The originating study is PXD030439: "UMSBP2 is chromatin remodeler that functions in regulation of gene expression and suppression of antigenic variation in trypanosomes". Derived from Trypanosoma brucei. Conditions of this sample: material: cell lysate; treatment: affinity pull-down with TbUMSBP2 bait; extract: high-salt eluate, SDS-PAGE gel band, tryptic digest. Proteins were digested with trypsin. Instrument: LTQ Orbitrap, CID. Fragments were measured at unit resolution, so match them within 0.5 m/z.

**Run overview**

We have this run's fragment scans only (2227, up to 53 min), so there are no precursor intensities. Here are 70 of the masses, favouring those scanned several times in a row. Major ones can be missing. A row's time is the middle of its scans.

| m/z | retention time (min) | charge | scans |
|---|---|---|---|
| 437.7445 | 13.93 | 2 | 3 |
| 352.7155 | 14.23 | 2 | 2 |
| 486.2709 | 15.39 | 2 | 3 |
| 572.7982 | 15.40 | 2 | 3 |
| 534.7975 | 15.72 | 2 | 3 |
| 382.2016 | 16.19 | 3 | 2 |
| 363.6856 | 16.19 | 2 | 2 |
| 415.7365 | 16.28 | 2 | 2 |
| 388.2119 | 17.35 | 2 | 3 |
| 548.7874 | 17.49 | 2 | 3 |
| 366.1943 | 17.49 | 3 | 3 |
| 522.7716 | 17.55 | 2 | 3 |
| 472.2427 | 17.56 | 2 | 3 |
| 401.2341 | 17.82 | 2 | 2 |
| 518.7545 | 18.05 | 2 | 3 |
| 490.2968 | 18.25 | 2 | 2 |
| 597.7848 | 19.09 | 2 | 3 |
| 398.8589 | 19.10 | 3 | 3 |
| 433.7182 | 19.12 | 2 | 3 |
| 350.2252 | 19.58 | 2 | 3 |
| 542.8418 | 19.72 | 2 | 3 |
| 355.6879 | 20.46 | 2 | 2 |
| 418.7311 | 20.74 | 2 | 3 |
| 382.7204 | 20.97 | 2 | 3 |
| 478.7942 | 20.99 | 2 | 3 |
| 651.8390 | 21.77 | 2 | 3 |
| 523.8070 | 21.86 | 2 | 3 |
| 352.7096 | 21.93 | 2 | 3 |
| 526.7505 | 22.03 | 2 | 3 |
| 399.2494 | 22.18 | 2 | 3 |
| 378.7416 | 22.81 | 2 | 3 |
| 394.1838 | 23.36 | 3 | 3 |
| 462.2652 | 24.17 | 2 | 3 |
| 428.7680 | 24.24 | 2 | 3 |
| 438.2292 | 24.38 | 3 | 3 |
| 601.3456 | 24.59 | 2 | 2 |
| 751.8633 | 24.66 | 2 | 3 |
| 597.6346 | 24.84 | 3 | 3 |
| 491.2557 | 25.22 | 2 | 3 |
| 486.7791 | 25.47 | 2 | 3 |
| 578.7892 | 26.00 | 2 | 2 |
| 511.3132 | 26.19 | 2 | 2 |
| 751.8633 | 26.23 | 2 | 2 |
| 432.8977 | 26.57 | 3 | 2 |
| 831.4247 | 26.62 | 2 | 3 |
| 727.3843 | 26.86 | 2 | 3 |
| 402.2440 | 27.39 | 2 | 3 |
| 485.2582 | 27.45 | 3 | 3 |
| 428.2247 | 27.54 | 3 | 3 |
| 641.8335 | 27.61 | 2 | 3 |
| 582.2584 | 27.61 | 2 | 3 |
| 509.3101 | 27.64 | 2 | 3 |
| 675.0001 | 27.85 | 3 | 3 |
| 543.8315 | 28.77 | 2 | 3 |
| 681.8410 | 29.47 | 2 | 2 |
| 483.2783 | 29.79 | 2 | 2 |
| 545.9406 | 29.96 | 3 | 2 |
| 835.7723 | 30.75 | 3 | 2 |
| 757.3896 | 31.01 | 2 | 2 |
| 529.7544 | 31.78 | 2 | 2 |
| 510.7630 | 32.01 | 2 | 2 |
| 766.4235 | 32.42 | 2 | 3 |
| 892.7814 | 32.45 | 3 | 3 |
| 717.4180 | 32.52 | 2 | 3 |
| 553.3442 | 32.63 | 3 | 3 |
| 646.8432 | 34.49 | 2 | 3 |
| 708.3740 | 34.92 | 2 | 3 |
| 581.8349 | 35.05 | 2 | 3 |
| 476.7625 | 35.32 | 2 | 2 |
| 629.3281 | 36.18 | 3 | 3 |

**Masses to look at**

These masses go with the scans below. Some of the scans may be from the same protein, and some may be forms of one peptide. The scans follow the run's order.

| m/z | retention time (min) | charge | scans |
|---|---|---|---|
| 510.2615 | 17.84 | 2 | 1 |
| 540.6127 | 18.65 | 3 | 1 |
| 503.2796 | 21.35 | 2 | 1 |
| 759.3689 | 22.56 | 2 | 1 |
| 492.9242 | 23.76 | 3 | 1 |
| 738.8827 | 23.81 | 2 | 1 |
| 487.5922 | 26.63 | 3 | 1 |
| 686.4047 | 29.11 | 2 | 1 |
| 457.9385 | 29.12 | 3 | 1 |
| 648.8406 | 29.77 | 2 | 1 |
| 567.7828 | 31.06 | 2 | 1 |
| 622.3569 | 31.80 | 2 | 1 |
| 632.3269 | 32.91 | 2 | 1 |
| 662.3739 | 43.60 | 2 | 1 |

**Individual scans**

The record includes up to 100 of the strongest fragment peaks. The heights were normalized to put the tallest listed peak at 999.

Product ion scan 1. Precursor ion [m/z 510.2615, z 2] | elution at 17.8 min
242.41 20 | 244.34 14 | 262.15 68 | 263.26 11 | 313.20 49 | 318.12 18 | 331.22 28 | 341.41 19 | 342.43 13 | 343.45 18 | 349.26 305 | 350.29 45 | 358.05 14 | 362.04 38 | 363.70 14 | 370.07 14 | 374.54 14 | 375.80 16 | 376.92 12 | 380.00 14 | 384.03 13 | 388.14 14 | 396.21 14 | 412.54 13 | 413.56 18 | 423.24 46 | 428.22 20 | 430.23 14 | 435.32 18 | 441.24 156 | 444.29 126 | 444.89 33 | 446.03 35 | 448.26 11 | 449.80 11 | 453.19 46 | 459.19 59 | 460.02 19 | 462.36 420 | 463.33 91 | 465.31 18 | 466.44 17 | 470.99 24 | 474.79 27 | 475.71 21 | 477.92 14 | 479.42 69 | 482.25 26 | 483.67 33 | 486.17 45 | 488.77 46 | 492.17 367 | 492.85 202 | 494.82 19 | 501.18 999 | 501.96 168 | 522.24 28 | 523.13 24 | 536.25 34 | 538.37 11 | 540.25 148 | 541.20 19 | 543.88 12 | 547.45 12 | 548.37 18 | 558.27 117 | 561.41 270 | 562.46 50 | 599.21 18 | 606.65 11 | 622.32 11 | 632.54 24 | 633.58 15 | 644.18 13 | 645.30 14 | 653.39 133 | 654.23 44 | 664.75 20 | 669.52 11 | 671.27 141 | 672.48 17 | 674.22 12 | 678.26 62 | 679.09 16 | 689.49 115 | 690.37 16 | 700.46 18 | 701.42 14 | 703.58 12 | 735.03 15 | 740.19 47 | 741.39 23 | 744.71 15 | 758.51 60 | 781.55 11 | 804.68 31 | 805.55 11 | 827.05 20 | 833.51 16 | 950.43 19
Leading candidate: GGTDGAVLSSR (confidence 0.99)
Protein: Peptidase T, putative (Tb07.2F2.590, Q57VI4)
Fragment ions: 262.15 is y2, 349.26 is y3, 462.36 is y4, 561.41 is y5, 632.54 is y6, 689.49 is y7, 459.19 is b6, 558.27 is b7, 671.27 is b8, 758.51 is b9, 313.20 is b4-H2O, 441.24 is b6-H2O, 540.25 is b7-H2O, 653.39 is b8-H2O, 444.29 is y4-H2O or y9-H2O++, 501.18 is precursor-H2O++, 350.29 is y3 M+1, 460.02 is b6 M+1, 463.33 is y4 M+1, 541.20 is b7-H2O M+1, 562.46 is y5 M+1, 654.23 is b8-H2O M+1, 690.37 is y7 M+1

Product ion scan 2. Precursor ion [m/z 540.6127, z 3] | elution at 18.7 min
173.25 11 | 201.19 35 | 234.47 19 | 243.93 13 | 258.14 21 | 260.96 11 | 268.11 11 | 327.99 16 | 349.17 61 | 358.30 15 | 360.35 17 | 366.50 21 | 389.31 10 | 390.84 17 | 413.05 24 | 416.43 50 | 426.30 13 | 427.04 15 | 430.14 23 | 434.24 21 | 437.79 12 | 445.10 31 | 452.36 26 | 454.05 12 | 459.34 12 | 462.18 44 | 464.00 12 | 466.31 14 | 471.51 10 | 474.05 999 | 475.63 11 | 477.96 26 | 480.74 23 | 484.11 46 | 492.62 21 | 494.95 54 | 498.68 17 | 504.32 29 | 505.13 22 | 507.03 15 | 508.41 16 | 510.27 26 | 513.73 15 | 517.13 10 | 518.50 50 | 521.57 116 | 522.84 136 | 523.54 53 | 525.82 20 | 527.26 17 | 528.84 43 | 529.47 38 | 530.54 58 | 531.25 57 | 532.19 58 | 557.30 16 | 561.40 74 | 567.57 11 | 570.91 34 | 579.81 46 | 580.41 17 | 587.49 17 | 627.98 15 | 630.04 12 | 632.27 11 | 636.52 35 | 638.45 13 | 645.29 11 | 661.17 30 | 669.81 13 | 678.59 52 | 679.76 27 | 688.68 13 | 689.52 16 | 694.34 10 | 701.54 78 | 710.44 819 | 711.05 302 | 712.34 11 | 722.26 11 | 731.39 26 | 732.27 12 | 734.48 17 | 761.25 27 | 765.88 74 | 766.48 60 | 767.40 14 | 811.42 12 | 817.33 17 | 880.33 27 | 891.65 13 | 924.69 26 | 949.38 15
Against scan 1, this peptide measures about 600.31 Da heavier. Shared peaks include scan 1's y3, y4 and y5.
Leading candidate: VTPM[Oxidation]RGGTDGAVLSSR (confidence 0.99)
Protein: Peptidase T, putative (Tb07.2F2.590, Q57VI4)
Fragment ions: 349.17 is y3, 462.18 is y4, 561.40 is y5, 510.27 is y11++, 710.44 is y14++, 474.05 is y14+++, 201.19 is b2, 494.95 is b10++, 636.52 is b13++, 521.57 is b11-H2O++

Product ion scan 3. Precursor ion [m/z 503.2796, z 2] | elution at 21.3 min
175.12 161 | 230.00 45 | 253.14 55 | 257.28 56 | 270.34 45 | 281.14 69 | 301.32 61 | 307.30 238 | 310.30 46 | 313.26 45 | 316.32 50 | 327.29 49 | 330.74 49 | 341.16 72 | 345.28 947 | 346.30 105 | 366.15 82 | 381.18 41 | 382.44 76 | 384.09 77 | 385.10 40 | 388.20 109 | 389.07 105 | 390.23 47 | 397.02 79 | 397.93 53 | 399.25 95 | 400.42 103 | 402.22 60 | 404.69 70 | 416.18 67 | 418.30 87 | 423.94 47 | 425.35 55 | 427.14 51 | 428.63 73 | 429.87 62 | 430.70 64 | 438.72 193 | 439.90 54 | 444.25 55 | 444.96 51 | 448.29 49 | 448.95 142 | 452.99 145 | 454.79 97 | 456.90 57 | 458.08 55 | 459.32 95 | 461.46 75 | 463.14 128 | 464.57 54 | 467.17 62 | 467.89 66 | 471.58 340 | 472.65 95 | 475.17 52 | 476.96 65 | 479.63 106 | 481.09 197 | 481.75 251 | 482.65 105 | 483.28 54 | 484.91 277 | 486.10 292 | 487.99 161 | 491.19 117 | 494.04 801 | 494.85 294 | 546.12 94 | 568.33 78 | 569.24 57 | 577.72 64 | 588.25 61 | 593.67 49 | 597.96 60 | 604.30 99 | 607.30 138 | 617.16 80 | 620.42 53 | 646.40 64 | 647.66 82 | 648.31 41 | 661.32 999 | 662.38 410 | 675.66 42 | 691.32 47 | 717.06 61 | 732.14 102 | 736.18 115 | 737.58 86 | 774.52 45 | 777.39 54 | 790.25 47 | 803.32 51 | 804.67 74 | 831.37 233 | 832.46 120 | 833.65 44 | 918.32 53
Leading candidate: IREFDAVR (confidence 0.95)
Protein: Peptidase T, putative (Tb07.2F2.590, Q57VI4)
Fragment ions: 175.12 is y1, 345.28 is y3, 607.30 is y5, 399.25 is b3, 661.32 is b5, 831.37 is b7, 253.14 is b2-NH3, 381.18 is b3-H2O, 494.04 is precursor-H2O++, 662.38 is b5 M+1, 832.46 is b7 M+1

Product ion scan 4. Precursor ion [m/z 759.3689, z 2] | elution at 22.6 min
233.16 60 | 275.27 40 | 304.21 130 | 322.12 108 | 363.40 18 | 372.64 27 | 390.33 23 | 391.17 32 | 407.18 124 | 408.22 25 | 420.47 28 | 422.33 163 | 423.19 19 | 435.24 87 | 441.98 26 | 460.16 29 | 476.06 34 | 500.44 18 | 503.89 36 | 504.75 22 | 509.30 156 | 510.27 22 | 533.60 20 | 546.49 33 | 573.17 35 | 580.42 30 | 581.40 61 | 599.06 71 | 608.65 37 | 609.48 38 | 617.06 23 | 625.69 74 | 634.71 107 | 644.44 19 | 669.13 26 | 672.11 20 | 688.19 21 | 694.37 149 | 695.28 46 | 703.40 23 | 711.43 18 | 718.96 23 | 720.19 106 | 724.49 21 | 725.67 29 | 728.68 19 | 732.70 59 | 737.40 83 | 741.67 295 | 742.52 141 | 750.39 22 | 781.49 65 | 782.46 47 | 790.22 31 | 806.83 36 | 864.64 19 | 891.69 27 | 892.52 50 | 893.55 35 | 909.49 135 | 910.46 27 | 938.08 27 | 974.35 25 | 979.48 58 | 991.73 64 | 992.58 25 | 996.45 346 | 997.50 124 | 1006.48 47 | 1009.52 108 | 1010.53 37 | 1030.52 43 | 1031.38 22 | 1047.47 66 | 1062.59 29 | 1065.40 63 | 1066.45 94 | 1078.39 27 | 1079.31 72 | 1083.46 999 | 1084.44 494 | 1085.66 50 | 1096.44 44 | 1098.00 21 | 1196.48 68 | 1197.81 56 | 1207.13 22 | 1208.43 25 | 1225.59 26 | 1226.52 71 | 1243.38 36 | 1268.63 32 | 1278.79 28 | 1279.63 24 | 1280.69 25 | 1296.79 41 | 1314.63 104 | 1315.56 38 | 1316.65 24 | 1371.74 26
Leading candidate: YSAISSQSNASFAGK (confidence 0.99)
Protein: Peptidase T, putative (Tb07.2F2.590, Q57VI4)
Fragment ions: 275.27 is y3, 422.33 is y4, 509.30 is y5, 580.42 is y6, 694.37 is y7, 781.49 is y8, 909.49 is y9, 996.45 is y10, 1083.46 is y11, 634.71 is y13++, 322.12 is b3, 435.24 is b4, 737.40 is b7, 1009.52 is b10, 1096.44 is b11, 1314.63 is b13, 1371.74 is b14, 892.52 is y9-NH3, 979.48 is y10-NH3, 1066.45 is y11-NH3, 233.16 is b2-H2O, 304.21 is b3-H2O, 1225.59 is b12-H2O, 1226.52 is b12-NH3, 407.18 is a4, 581.40 is a6, 423.19 is y4 M+1, 510.27 is y5 M+1, 695.28 is y7 M+1, 893.55 is y9-NH3 M+1, 997.50 is y10 M+1, 1010.53 is b10 M+1, 1084.44 is y11 M+1, 1315.56 is b13 M+1

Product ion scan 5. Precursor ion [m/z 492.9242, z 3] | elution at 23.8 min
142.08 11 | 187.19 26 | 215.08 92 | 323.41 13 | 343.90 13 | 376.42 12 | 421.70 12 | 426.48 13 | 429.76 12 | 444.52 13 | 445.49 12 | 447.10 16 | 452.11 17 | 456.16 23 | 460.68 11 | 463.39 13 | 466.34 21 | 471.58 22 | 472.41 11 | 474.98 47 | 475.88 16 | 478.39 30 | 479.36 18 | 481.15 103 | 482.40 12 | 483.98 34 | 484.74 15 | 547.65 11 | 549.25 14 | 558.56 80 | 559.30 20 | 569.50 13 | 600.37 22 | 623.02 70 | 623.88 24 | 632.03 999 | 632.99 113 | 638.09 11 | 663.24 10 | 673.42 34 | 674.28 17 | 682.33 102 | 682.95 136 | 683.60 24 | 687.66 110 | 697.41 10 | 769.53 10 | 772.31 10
Leading candidate: ITFTGVTAHPM[Oxidation]SAK (confidence 0.99)
Protein: Peptidase T, putative (Tb07.2F2.590, Q57VI4)
Fragment ions: 558.56 is y11++, 632.03 is y12++, 682.33 is y13++, 215.08 is b2, 623.02 is y12-H2O++, 673.42 is y13-H2O++, 187.19 is a2

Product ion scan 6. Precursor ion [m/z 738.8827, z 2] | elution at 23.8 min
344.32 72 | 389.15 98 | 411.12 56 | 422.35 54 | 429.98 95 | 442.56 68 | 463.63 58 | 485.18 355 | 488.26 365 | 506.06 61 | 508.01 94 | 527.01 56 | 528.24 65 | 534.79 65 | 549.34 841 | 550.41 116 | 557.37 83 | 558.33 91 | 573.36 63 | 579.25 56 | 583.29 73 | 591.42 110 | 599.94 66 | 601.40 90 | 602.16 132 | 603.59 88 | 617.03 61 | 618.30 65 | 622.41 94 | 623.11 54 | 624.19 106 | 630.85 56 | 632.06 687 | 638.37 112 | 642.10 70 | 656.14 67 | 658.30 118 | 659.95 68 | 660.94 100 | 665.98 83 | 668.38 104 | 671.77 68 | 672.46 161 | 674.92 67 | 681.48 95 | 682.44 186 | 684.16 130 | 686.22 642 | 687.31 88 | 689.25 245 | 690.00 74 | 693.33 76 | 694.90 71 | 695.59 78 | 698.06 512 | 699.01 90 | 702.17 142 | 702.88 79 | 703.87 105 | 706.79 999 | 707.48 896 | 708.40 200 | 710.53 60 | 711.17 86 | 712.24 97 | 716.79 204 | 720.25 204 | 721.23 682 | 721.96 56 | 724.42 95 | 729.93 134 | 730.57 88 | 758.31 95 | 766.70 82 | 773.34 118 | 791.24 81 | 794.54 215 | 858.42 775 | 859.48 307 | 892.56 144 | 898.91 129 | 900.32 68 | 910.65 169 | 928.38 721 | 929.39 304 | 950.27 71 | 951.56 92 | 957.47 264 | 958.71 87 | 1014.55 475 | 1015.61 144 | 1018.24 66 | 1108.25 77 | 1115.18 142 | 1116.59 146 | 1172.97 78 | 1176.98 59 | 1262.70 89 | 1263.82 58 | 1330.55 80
The same neutral mass as scan 5, in a different charge state and at about the same time. Shared peaks include scan 5's y11++, y12++ and y13++.
Leading candidate: ITFTGVTAHPM[Oxidation]SAK (confidence 0.99)
Protein: Peptidase T, putative (Tb07.2F2.590, Q57VI4)
Fragment ions: 549.34 is y5, 686.22 is y6, 858.42 is y8, 429.98 is y8++, 957.47 is y9, 1014.55 is y10, 508.01 is y10++, 558.33 is y11++, 1262.70 is y12, 632.06 is y12++, 682.44 is y13++, 720.25 is b7, 791.24 is b8, 928.38 is b9, 1330.55 is b13, 668.38 is y6-H2O, 344.32 is b3-H2O, 601.40 is b6-H2O, 773.34 is b8-H2O, 591.42 is a6, 729.93 is precursor-H2O++, 550.41 is y5 M+1, 687.31 is y6 M+1, 859.48 is y8 M+1, 929.39 is b9 M+1, 1015.61 is y10 M+1, 1263.82 is y12 M+1

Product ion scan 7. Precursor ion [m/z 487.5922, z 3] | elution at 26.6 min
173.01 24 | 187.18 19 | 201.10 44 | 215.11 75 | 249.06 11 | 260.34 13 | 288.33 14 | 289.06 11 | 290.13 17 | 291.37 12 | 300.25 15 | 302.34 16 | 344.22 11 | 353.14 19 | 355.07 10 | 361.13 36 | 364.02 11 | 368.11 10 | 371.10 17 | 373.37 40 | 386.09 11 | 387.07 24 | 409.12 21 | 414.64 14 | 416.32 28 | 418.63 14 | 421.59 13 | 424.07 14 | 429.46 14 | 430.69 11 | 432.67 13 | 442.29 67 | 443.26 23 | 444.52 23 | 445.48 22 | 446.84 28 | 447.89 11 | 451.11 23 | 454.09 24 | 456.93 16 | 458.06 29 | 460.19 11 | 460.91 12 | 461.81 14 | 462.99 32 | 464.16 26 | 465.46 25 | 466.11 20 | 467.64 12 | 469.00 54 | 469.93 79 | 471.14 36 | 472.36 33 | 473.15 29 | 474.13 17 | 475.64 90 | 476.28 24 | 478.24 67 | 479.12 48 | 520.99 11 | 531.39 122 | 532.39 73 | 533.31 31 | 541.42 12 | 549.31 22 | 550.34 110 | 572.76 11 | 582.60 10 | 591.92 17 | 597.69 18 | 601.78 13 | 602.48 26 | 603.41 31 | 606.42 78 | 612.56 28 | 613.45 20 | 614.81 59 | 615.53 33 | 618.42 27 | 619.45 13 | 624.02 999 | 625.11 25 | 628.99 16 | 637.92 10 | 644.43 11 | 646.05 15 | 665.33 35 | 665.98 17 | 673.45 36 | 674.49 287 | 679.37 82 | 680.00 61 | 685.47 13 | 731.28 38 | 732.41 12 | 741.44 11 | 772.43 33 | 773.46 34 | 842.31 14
Relative to scan 5, the neutral mass is about 16.00 Da lighter. Shared peaks include scan 5's b2. Moved by the same mass, divided by the ion's charge: scan 5's y11++ to 550.34, y12++ to 624.02, y13++ to 674.49.
Leading candidate: ITFTGVTAHPMSAK (confidence 0.99)
Protein: Peptidase T, putative (Tb07.2F2.590, Q57VI4)
Fragment ions: 550.34 is y11++, 624.02 is y12++, 674.49 is y13++, 215.11 is b2

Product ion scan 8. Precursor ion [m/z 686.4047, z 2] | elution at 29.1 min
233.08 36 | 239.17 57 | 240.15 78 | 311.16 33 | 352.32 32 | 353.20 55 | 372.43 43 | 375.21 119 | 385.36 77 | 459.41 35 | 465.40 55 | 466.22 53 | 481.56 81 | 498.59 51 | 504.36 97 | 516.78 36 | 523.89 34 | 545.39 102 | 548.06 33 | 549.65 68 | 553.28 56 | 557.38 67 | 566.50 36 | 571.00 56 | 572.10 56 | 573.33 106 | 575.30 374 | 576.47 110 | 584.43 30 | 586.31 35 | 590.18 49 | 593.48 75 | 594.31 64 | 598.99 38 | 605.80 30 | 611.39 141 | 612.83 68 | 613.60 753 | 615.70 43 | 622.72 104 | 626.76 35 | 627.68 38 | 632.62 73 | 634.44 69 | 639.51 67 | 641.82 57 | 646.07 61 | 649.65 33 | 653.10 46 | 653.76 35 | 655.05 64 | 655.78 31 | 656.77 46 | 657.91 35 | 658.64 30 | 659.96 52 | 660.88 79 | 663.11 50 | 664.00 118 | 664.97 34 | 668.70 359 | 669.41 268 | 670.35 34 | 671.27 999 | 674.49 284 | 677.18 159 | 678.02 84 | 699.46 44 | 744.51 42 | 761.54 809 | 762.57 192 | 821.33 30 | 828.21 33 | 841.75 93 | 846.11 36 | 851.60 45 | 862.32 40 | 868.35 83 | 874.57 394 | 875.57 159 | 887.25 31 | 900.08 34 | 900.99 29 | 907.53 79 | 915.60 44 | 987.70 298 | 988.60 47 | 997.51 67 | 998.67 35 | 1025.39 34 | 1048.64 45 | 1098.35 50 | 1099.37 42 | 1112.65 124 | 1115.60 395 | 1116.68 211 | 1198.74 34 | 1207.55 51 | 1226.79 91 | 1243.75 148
Leading candidate: KQQLLSVAESIR (confidence 0.99)
Protein: Peptidase T, putative (Tb07.2F2.590, Q57VI4)
Fragment ions: 375.21 is y3, 504.36 is y4, 575.30 is y5, 674.49 is y6, 761.54 is y7, 874.57 is y8, 987.70 is y9, 1115.60 is y10, 1243.75 is y11, 622.72 is y11++, 385.36 is b3, 611.39 is b5, 868.35 is b8, 997.51 is b9, 557.38 is y5-H2O, 744.51 is y7-NH3, 1226.79 is y11-NH3, 613.60 is y11-H2O++, 239.17 is b2-H2O, 240.15 is b2-NH3, 593.48 is b5-H2O, 851.60 is b8-NH3, 576.47 is y5 M+1, 762.57 is y7 M+1, 875.57 is y8 M+1, 988.60 is y9 M+1, 998.67 is b9 M+1, 1116.68 is y10 M+1

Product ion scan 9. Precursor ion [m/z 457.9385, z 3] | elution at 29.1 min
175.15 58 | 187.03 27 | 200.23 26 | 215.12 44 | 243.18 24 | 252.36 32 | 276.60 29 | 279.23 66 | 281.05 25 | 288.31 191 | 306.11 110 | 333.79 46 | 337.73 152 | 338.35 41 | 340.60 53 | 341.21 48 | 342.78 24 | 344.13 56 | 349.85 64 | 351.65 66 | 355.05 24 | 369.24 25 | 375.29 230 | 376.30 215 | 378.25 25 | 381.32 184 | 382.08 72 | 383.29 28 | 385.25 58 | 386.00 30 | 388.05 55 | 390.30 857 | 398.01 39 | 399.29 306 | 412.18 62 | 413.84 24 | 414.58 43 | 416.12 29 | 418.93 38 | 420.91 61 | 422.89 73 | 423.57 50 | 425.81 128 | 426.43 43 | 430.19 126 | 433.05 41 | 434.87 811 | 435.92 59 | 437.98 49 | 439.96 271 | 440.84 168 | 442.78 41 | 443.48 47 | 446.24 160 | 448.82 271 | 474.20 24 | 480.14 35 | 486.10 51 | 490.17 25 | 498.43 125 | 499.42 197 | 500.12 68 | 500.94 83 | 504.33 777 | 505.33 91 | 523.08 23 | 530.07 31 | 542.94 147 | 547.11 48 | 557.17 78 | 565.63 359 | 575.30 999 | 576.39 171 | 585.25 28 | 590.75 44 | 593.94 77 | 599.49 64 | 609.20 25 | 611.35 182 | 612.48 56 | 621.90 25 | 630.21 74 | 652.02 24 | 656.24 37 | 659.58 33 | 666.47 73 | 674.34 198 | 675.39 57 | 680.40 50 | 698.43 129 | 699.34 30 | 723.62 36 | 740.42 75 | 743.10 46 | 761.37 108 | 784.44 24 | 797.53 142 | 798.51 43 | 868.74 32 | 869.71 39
Same neutral mass as scan 8, at another charge and at about the same time. The peaks in common include scan 8's b3, b5, y3, y4, y5, y6 and y7.
Leading candidate: KQQLLSVAESIR (confidence 0.99)
Protein: Peptidase T, putative (Tb07.2F2.590, Q57VI4)
Fragment ions: 175.15 is y1, 288.31 is y2, 375.29 is y3, 504.33 is y4, 575.30 is y5, 674.34 is y6, 337.73 is y6++, 761.37 is y7, 381.32 is y7++, 385.25 is b3, 498.43 is b4, 611.35 is b5, 306.11 is b5++, 698.43 is b6, 797.53 is b7, 399.29 is b7++, 434.87 is b8++, 499.42 is b9++, 542.94 is b10++, 390.30 is b7-H2O++, 425.81 is b8-H2O++, 505.33 is y4 M+1, 576.39 is y5 M+1, 612.48 is b5 M+1, 675.39 is y6 M+1, 699.34 is b6 M+1, 798.51 is b7 M+1

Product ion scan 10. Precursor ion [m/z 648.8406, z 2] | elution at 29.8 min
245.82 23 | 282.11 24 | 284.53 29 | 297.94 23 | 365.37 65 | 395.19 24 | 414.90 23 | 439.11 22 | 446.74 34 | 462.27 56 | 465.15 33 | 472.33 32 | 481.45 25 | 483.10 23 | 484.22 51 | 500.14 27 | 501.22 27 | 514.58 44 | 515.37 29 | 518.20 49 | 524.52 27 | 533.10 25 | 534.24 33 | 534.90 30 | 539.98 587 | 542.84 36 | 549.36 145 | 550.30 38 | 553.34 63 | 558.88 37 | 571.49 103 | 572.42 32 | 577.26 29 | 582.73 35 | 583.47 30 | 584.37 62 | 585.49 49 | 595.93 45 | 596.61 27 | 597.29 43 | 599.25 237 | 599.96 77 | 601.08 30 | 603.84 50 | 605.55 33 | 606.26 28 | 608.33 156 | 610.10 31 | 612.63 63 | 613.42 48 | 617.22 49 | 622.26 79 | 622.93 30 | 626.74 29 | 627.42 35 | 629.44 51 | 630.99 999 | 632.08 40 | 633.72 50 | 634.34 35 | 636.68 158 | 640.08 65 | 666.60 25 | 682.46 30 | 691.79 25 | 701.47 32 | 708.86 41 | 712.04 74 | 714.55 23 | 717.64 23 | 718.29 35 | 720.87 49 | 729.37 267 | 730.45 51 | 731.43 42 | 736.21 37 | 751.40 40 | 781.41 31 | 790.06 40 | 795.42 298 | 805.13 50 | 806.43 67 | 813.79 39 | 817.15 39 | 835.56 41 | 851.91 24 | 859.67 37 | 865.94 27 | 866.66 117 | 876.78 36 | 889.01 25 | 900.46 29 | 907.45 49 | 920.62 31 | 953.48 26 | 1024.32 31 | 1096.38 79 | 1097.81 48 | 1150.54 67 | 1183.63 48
Leading candidate: unknown

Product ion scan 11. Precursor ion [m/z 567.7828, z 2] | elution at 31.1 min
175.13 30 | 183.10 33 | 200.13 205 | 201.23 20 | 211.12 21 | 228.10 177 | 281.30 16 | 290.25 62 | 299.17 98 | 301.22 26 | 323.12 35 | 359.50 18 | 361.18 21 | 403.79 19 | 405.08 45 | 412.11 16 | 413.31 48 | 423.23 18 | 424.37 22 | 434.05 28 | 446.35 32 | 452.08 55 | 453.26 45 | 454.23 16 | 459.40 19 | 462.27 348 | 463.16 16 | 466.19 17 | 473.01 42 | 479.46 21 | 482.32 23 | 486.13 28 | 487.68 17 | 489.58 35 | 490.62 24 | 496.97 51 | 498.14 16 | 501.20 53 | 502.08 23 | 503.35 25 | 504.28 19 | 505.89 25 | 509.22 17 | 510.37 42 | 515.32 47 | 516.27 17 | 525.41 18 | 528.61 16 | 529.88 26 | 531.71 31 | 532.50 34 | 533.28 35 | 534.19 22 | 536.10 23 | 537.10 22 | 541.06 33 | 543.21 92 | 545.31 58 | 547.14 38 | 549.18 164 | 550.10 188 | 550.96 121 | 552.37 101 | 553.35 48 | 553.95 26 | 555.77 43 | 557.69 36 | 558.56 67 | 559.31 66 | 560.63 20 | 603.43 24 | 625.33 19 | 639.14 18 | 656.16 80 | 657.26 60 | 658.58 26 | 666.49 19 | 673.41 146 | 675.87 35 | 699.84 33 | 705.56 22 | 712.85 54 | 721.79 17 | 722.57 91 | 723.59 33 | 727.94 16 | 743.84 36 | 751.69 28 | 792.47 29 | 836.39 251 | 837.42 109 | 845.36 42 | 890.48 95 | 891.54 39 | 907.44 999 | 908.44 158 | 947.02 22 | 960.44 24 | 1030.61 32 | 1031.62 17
Leading candidate: NIANFLGDDR (confidence 0.99)
Protein: Peptidase T, putative (Tb07.2F2.590, Q57VI4)
Fragment ions: 175.13 is y1, 290.25 is y2, 462.27 is y4, 722.57 is y6, 836.39 is y7, 907.44 is y8, 228.10 is b2, 299.17 is b3, 413.31 is b4, 673.41 is b6, 845.36 is b8, 960.44 is b9, 890.48 is y8-NH3, 211.12 is b2-NH3, 543.21 is b5-NH3, 200.13 is a2, 463.16 is y4 M+1, 723.59 is y6 M+1, 837.42 is y7 M+1, 891.54 is y8-NH3 M+1, 908.44 is y8 M+1

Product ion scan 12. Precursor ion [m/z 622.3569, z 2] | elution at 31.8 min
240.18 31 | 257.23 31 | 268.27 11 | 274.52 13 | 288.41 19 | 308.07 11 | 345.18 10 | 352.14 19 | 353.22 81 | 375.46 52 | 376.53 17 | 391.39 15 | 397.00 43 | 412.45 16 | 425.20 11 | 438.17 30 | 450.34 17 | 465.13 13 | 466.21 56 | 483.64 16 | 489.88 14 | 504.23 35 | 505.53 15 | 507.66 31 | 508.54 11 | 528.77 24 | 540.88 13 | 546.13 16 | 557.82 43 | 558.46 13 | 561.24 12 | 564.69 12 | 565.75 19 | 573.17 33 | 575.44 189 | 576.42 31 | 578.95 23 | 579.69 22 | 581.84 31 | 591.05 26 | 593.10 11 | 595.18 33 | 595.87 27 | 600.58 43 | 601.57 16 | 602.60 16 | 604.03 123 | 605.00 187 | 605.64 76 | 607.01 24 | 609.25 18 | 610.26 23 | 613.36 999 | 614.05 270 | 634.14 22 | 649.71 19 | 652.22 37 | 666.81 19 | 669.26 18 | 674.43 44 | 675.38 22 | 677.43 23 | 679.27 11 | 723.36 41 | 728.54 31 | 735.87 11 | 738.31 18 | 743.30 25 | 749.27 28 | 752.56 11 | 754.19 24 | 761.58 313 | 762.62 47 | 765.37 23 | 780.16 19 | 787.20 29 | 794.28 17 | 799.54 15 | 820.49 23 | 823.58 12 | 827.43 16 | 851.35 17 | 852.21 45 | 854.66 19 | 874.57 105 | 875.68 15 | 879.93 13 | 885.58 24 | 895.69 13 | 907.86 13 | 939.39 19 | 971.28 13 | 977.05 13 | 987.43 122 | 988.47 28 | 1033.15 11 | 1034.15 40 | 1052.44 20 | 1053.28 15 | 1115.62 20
Relative to scan 9, the neutral mass is about 128.09 Da lighter. Shared peaks include that scan's y3, y4, y5, y6 and y7. Shifted by that mass: that scan's b3 to 257.23 (b2 here).
Leading candidate: QQLLSVAESIR (confidence 0.99)
Protein: Peptidase T, putative (Tb07.2F2.590, Q57VI4)
Fragment ions: 375.46 is y3, 504.23 is y4, 575.44 is y5, 674.43 is y6, 761.58 is y7, 874.57 is y8, 987.43 is y9, 1115.62 is y10, 257.23 is b2, 240.18 is b2-NH3, 353.22 is b3-NH3, 466.21 is b4-NH3, 613.36 is precursor-H2O++, 376.53 is y3 M+1, 576.42 is y5 M+1, 675.38 is y6 M+1, 762.62 is y7 M+1, 875.68 is y8 M+1, 988.47 is y9 M+1

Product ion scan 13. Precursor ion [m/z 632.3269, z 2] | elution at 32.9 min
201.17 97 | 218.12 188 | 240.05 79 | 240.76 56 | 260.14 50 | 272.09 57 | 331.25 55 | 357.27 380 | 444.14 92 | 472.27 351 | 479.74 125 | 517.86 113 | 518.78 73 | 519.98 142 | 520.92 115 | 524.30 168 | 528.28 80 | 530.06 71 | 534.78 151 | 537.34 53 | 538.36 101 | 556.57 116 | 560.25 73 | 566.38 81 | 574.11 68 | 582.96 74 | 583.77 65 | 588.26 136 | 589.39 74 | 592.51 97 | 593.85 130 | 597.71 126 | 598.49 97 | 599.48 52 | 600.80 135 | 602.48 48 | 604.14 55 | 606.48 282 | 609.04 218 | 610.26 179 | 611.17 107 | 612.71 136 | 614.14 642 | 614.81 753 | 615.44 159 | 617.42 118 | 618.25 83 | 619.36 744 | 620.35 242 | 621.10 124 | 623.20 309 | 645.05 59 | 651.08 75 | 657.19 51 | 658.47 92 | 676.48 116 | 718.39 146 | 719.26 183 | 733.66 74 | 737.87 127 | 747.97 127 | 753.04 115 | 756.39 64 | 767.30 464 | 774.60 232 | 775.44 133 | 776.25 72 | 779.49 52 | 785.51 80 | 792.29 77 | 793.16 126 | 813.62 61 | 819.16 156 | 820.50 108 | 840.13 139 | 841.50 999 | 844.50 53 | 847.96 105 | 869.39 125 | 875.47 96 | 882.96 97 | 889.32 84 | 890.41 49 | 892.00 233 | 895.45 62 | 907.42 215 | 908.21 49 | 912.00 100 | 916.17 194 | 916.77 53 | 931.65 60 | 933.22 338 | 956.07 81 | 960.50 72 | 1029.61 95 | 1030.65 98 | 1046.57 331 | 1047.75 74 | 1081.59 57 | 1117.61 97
Leading candidate: GC[Carbamidomethyl]LNTVFDPIK (confidence 0.99)
Protein: Amino acid transporter, putative (Tb11.01.7520, Q381K0)
Fragment ions: 260.14 is y2, 357.27 is y3, 472.27 is y4, 619.36 is y5, 718.39 is y6, 1046.57 is y9, 218.12 is b2, 331.25 is b3, 792.29 is b7, 907.42 is b8, 1117.61 is b10, 528.28 is b5-H2O, 889.32 is b8-H2O, 623.20 is precursor-H2O++, 620.35 is y5 M+1, 1047.75 is y9 M+1

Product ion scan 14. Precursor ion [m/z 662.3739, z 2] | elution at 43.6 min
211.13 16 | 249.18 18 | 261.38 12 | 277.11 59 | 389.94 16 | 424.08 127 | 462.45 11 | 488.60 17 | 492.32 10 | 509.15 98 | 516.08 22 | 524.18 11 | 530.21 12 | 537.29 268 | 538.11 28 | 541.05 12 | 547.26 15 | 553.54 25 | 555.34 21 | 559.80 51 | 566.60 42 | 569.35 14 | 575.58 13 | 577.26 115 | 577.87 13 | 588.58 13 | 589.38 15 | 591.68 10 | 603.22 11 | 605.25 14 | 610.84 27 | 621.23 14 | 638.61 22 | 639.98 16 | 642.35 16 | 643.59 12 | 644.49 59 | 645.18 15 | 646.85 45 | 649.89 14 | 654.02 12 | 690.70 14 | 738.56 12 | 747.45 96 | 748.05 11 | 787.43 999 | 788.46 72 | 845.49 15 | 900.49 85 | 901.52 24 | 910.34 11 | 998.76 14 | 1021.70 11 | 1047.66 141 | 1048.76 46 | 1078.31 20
Leading candidate: FEFLPIPSFVK (confidence 0.99)
Protein: Peptidase T, putative (Tb07.2F2.590, Q57VI4)
Fragment ions: 577.26 is y5, 787.43 is y7, 900.49 is y8, 1047.66 is y9, 277.11 is b2, 424.08 is b3, 537.29 is b4, 747.45 is b6, 509.15 is a4, 538.11 is b4 M+1, 788.46 is y7 M+1, 901.52 is y8 M+1, 1048.76 is y9 M+1

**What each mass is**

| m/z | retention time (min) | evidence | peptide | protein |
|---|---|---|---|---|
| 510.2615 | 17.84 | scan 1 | GGTDGAVLSSR | Tb07.2F2.590 |
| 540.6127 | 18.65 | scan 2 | VTPM[Oxidation]RGGTDGAVLSSR | Tb07.2F2.590 |
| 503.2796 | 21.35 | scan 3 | IREFDAVR | Tb07.2F2.590 |
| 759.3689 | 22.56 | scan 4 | YSAISSQSNASFAGK | Tb07.2F2.590 |
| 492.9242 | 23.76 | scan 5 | ITFTGVTAHPM[Oxidation]SAK | Tb07.2F2.590 |
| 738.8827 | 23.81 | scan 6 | ITFTGVTAHPM[Oxidation]SAK | Tb07.2F2.590 |
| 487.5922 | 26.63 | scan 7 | ITFTGVTAHPMSAK | Tb07.2F2.590 |
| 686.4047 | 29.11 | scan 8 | KQQLLSVAESIR | Tb07.2F2.590 |
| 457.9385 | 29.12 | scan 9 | KQQLLSVAESIR | Tb07.2F2.590 |
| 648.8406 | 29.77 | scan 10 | unlabelled | - |
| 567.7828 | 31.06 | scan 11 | NIANFLGDDR | Tb07.2F2.590 |
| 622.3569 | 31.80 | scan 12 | QQLLSVAESIR | Tb07.2F2.590 |
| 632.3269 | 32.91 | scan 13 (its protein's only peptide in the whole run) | GC[Carbamidomethyl]LNTVFDPIK | Amino acid transporter, putative (Q381K0) (rests on one peptide) |
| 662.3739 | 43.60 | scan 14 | FEFLPIPSFVK | Tb07.2F2.590 |

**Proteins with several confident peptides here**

- Scans 1, 2, 3, 4, 5, 6, 7, 8, 9, 11, 12 and 14: 9 peptides of Peptidase T, putative (Tb07.2F2.590, Q57VI4). These scans cover residues 3-17, 209-222, 273-280, 285-296, 314-323, 342-357 and 375-385 of its 406 residues.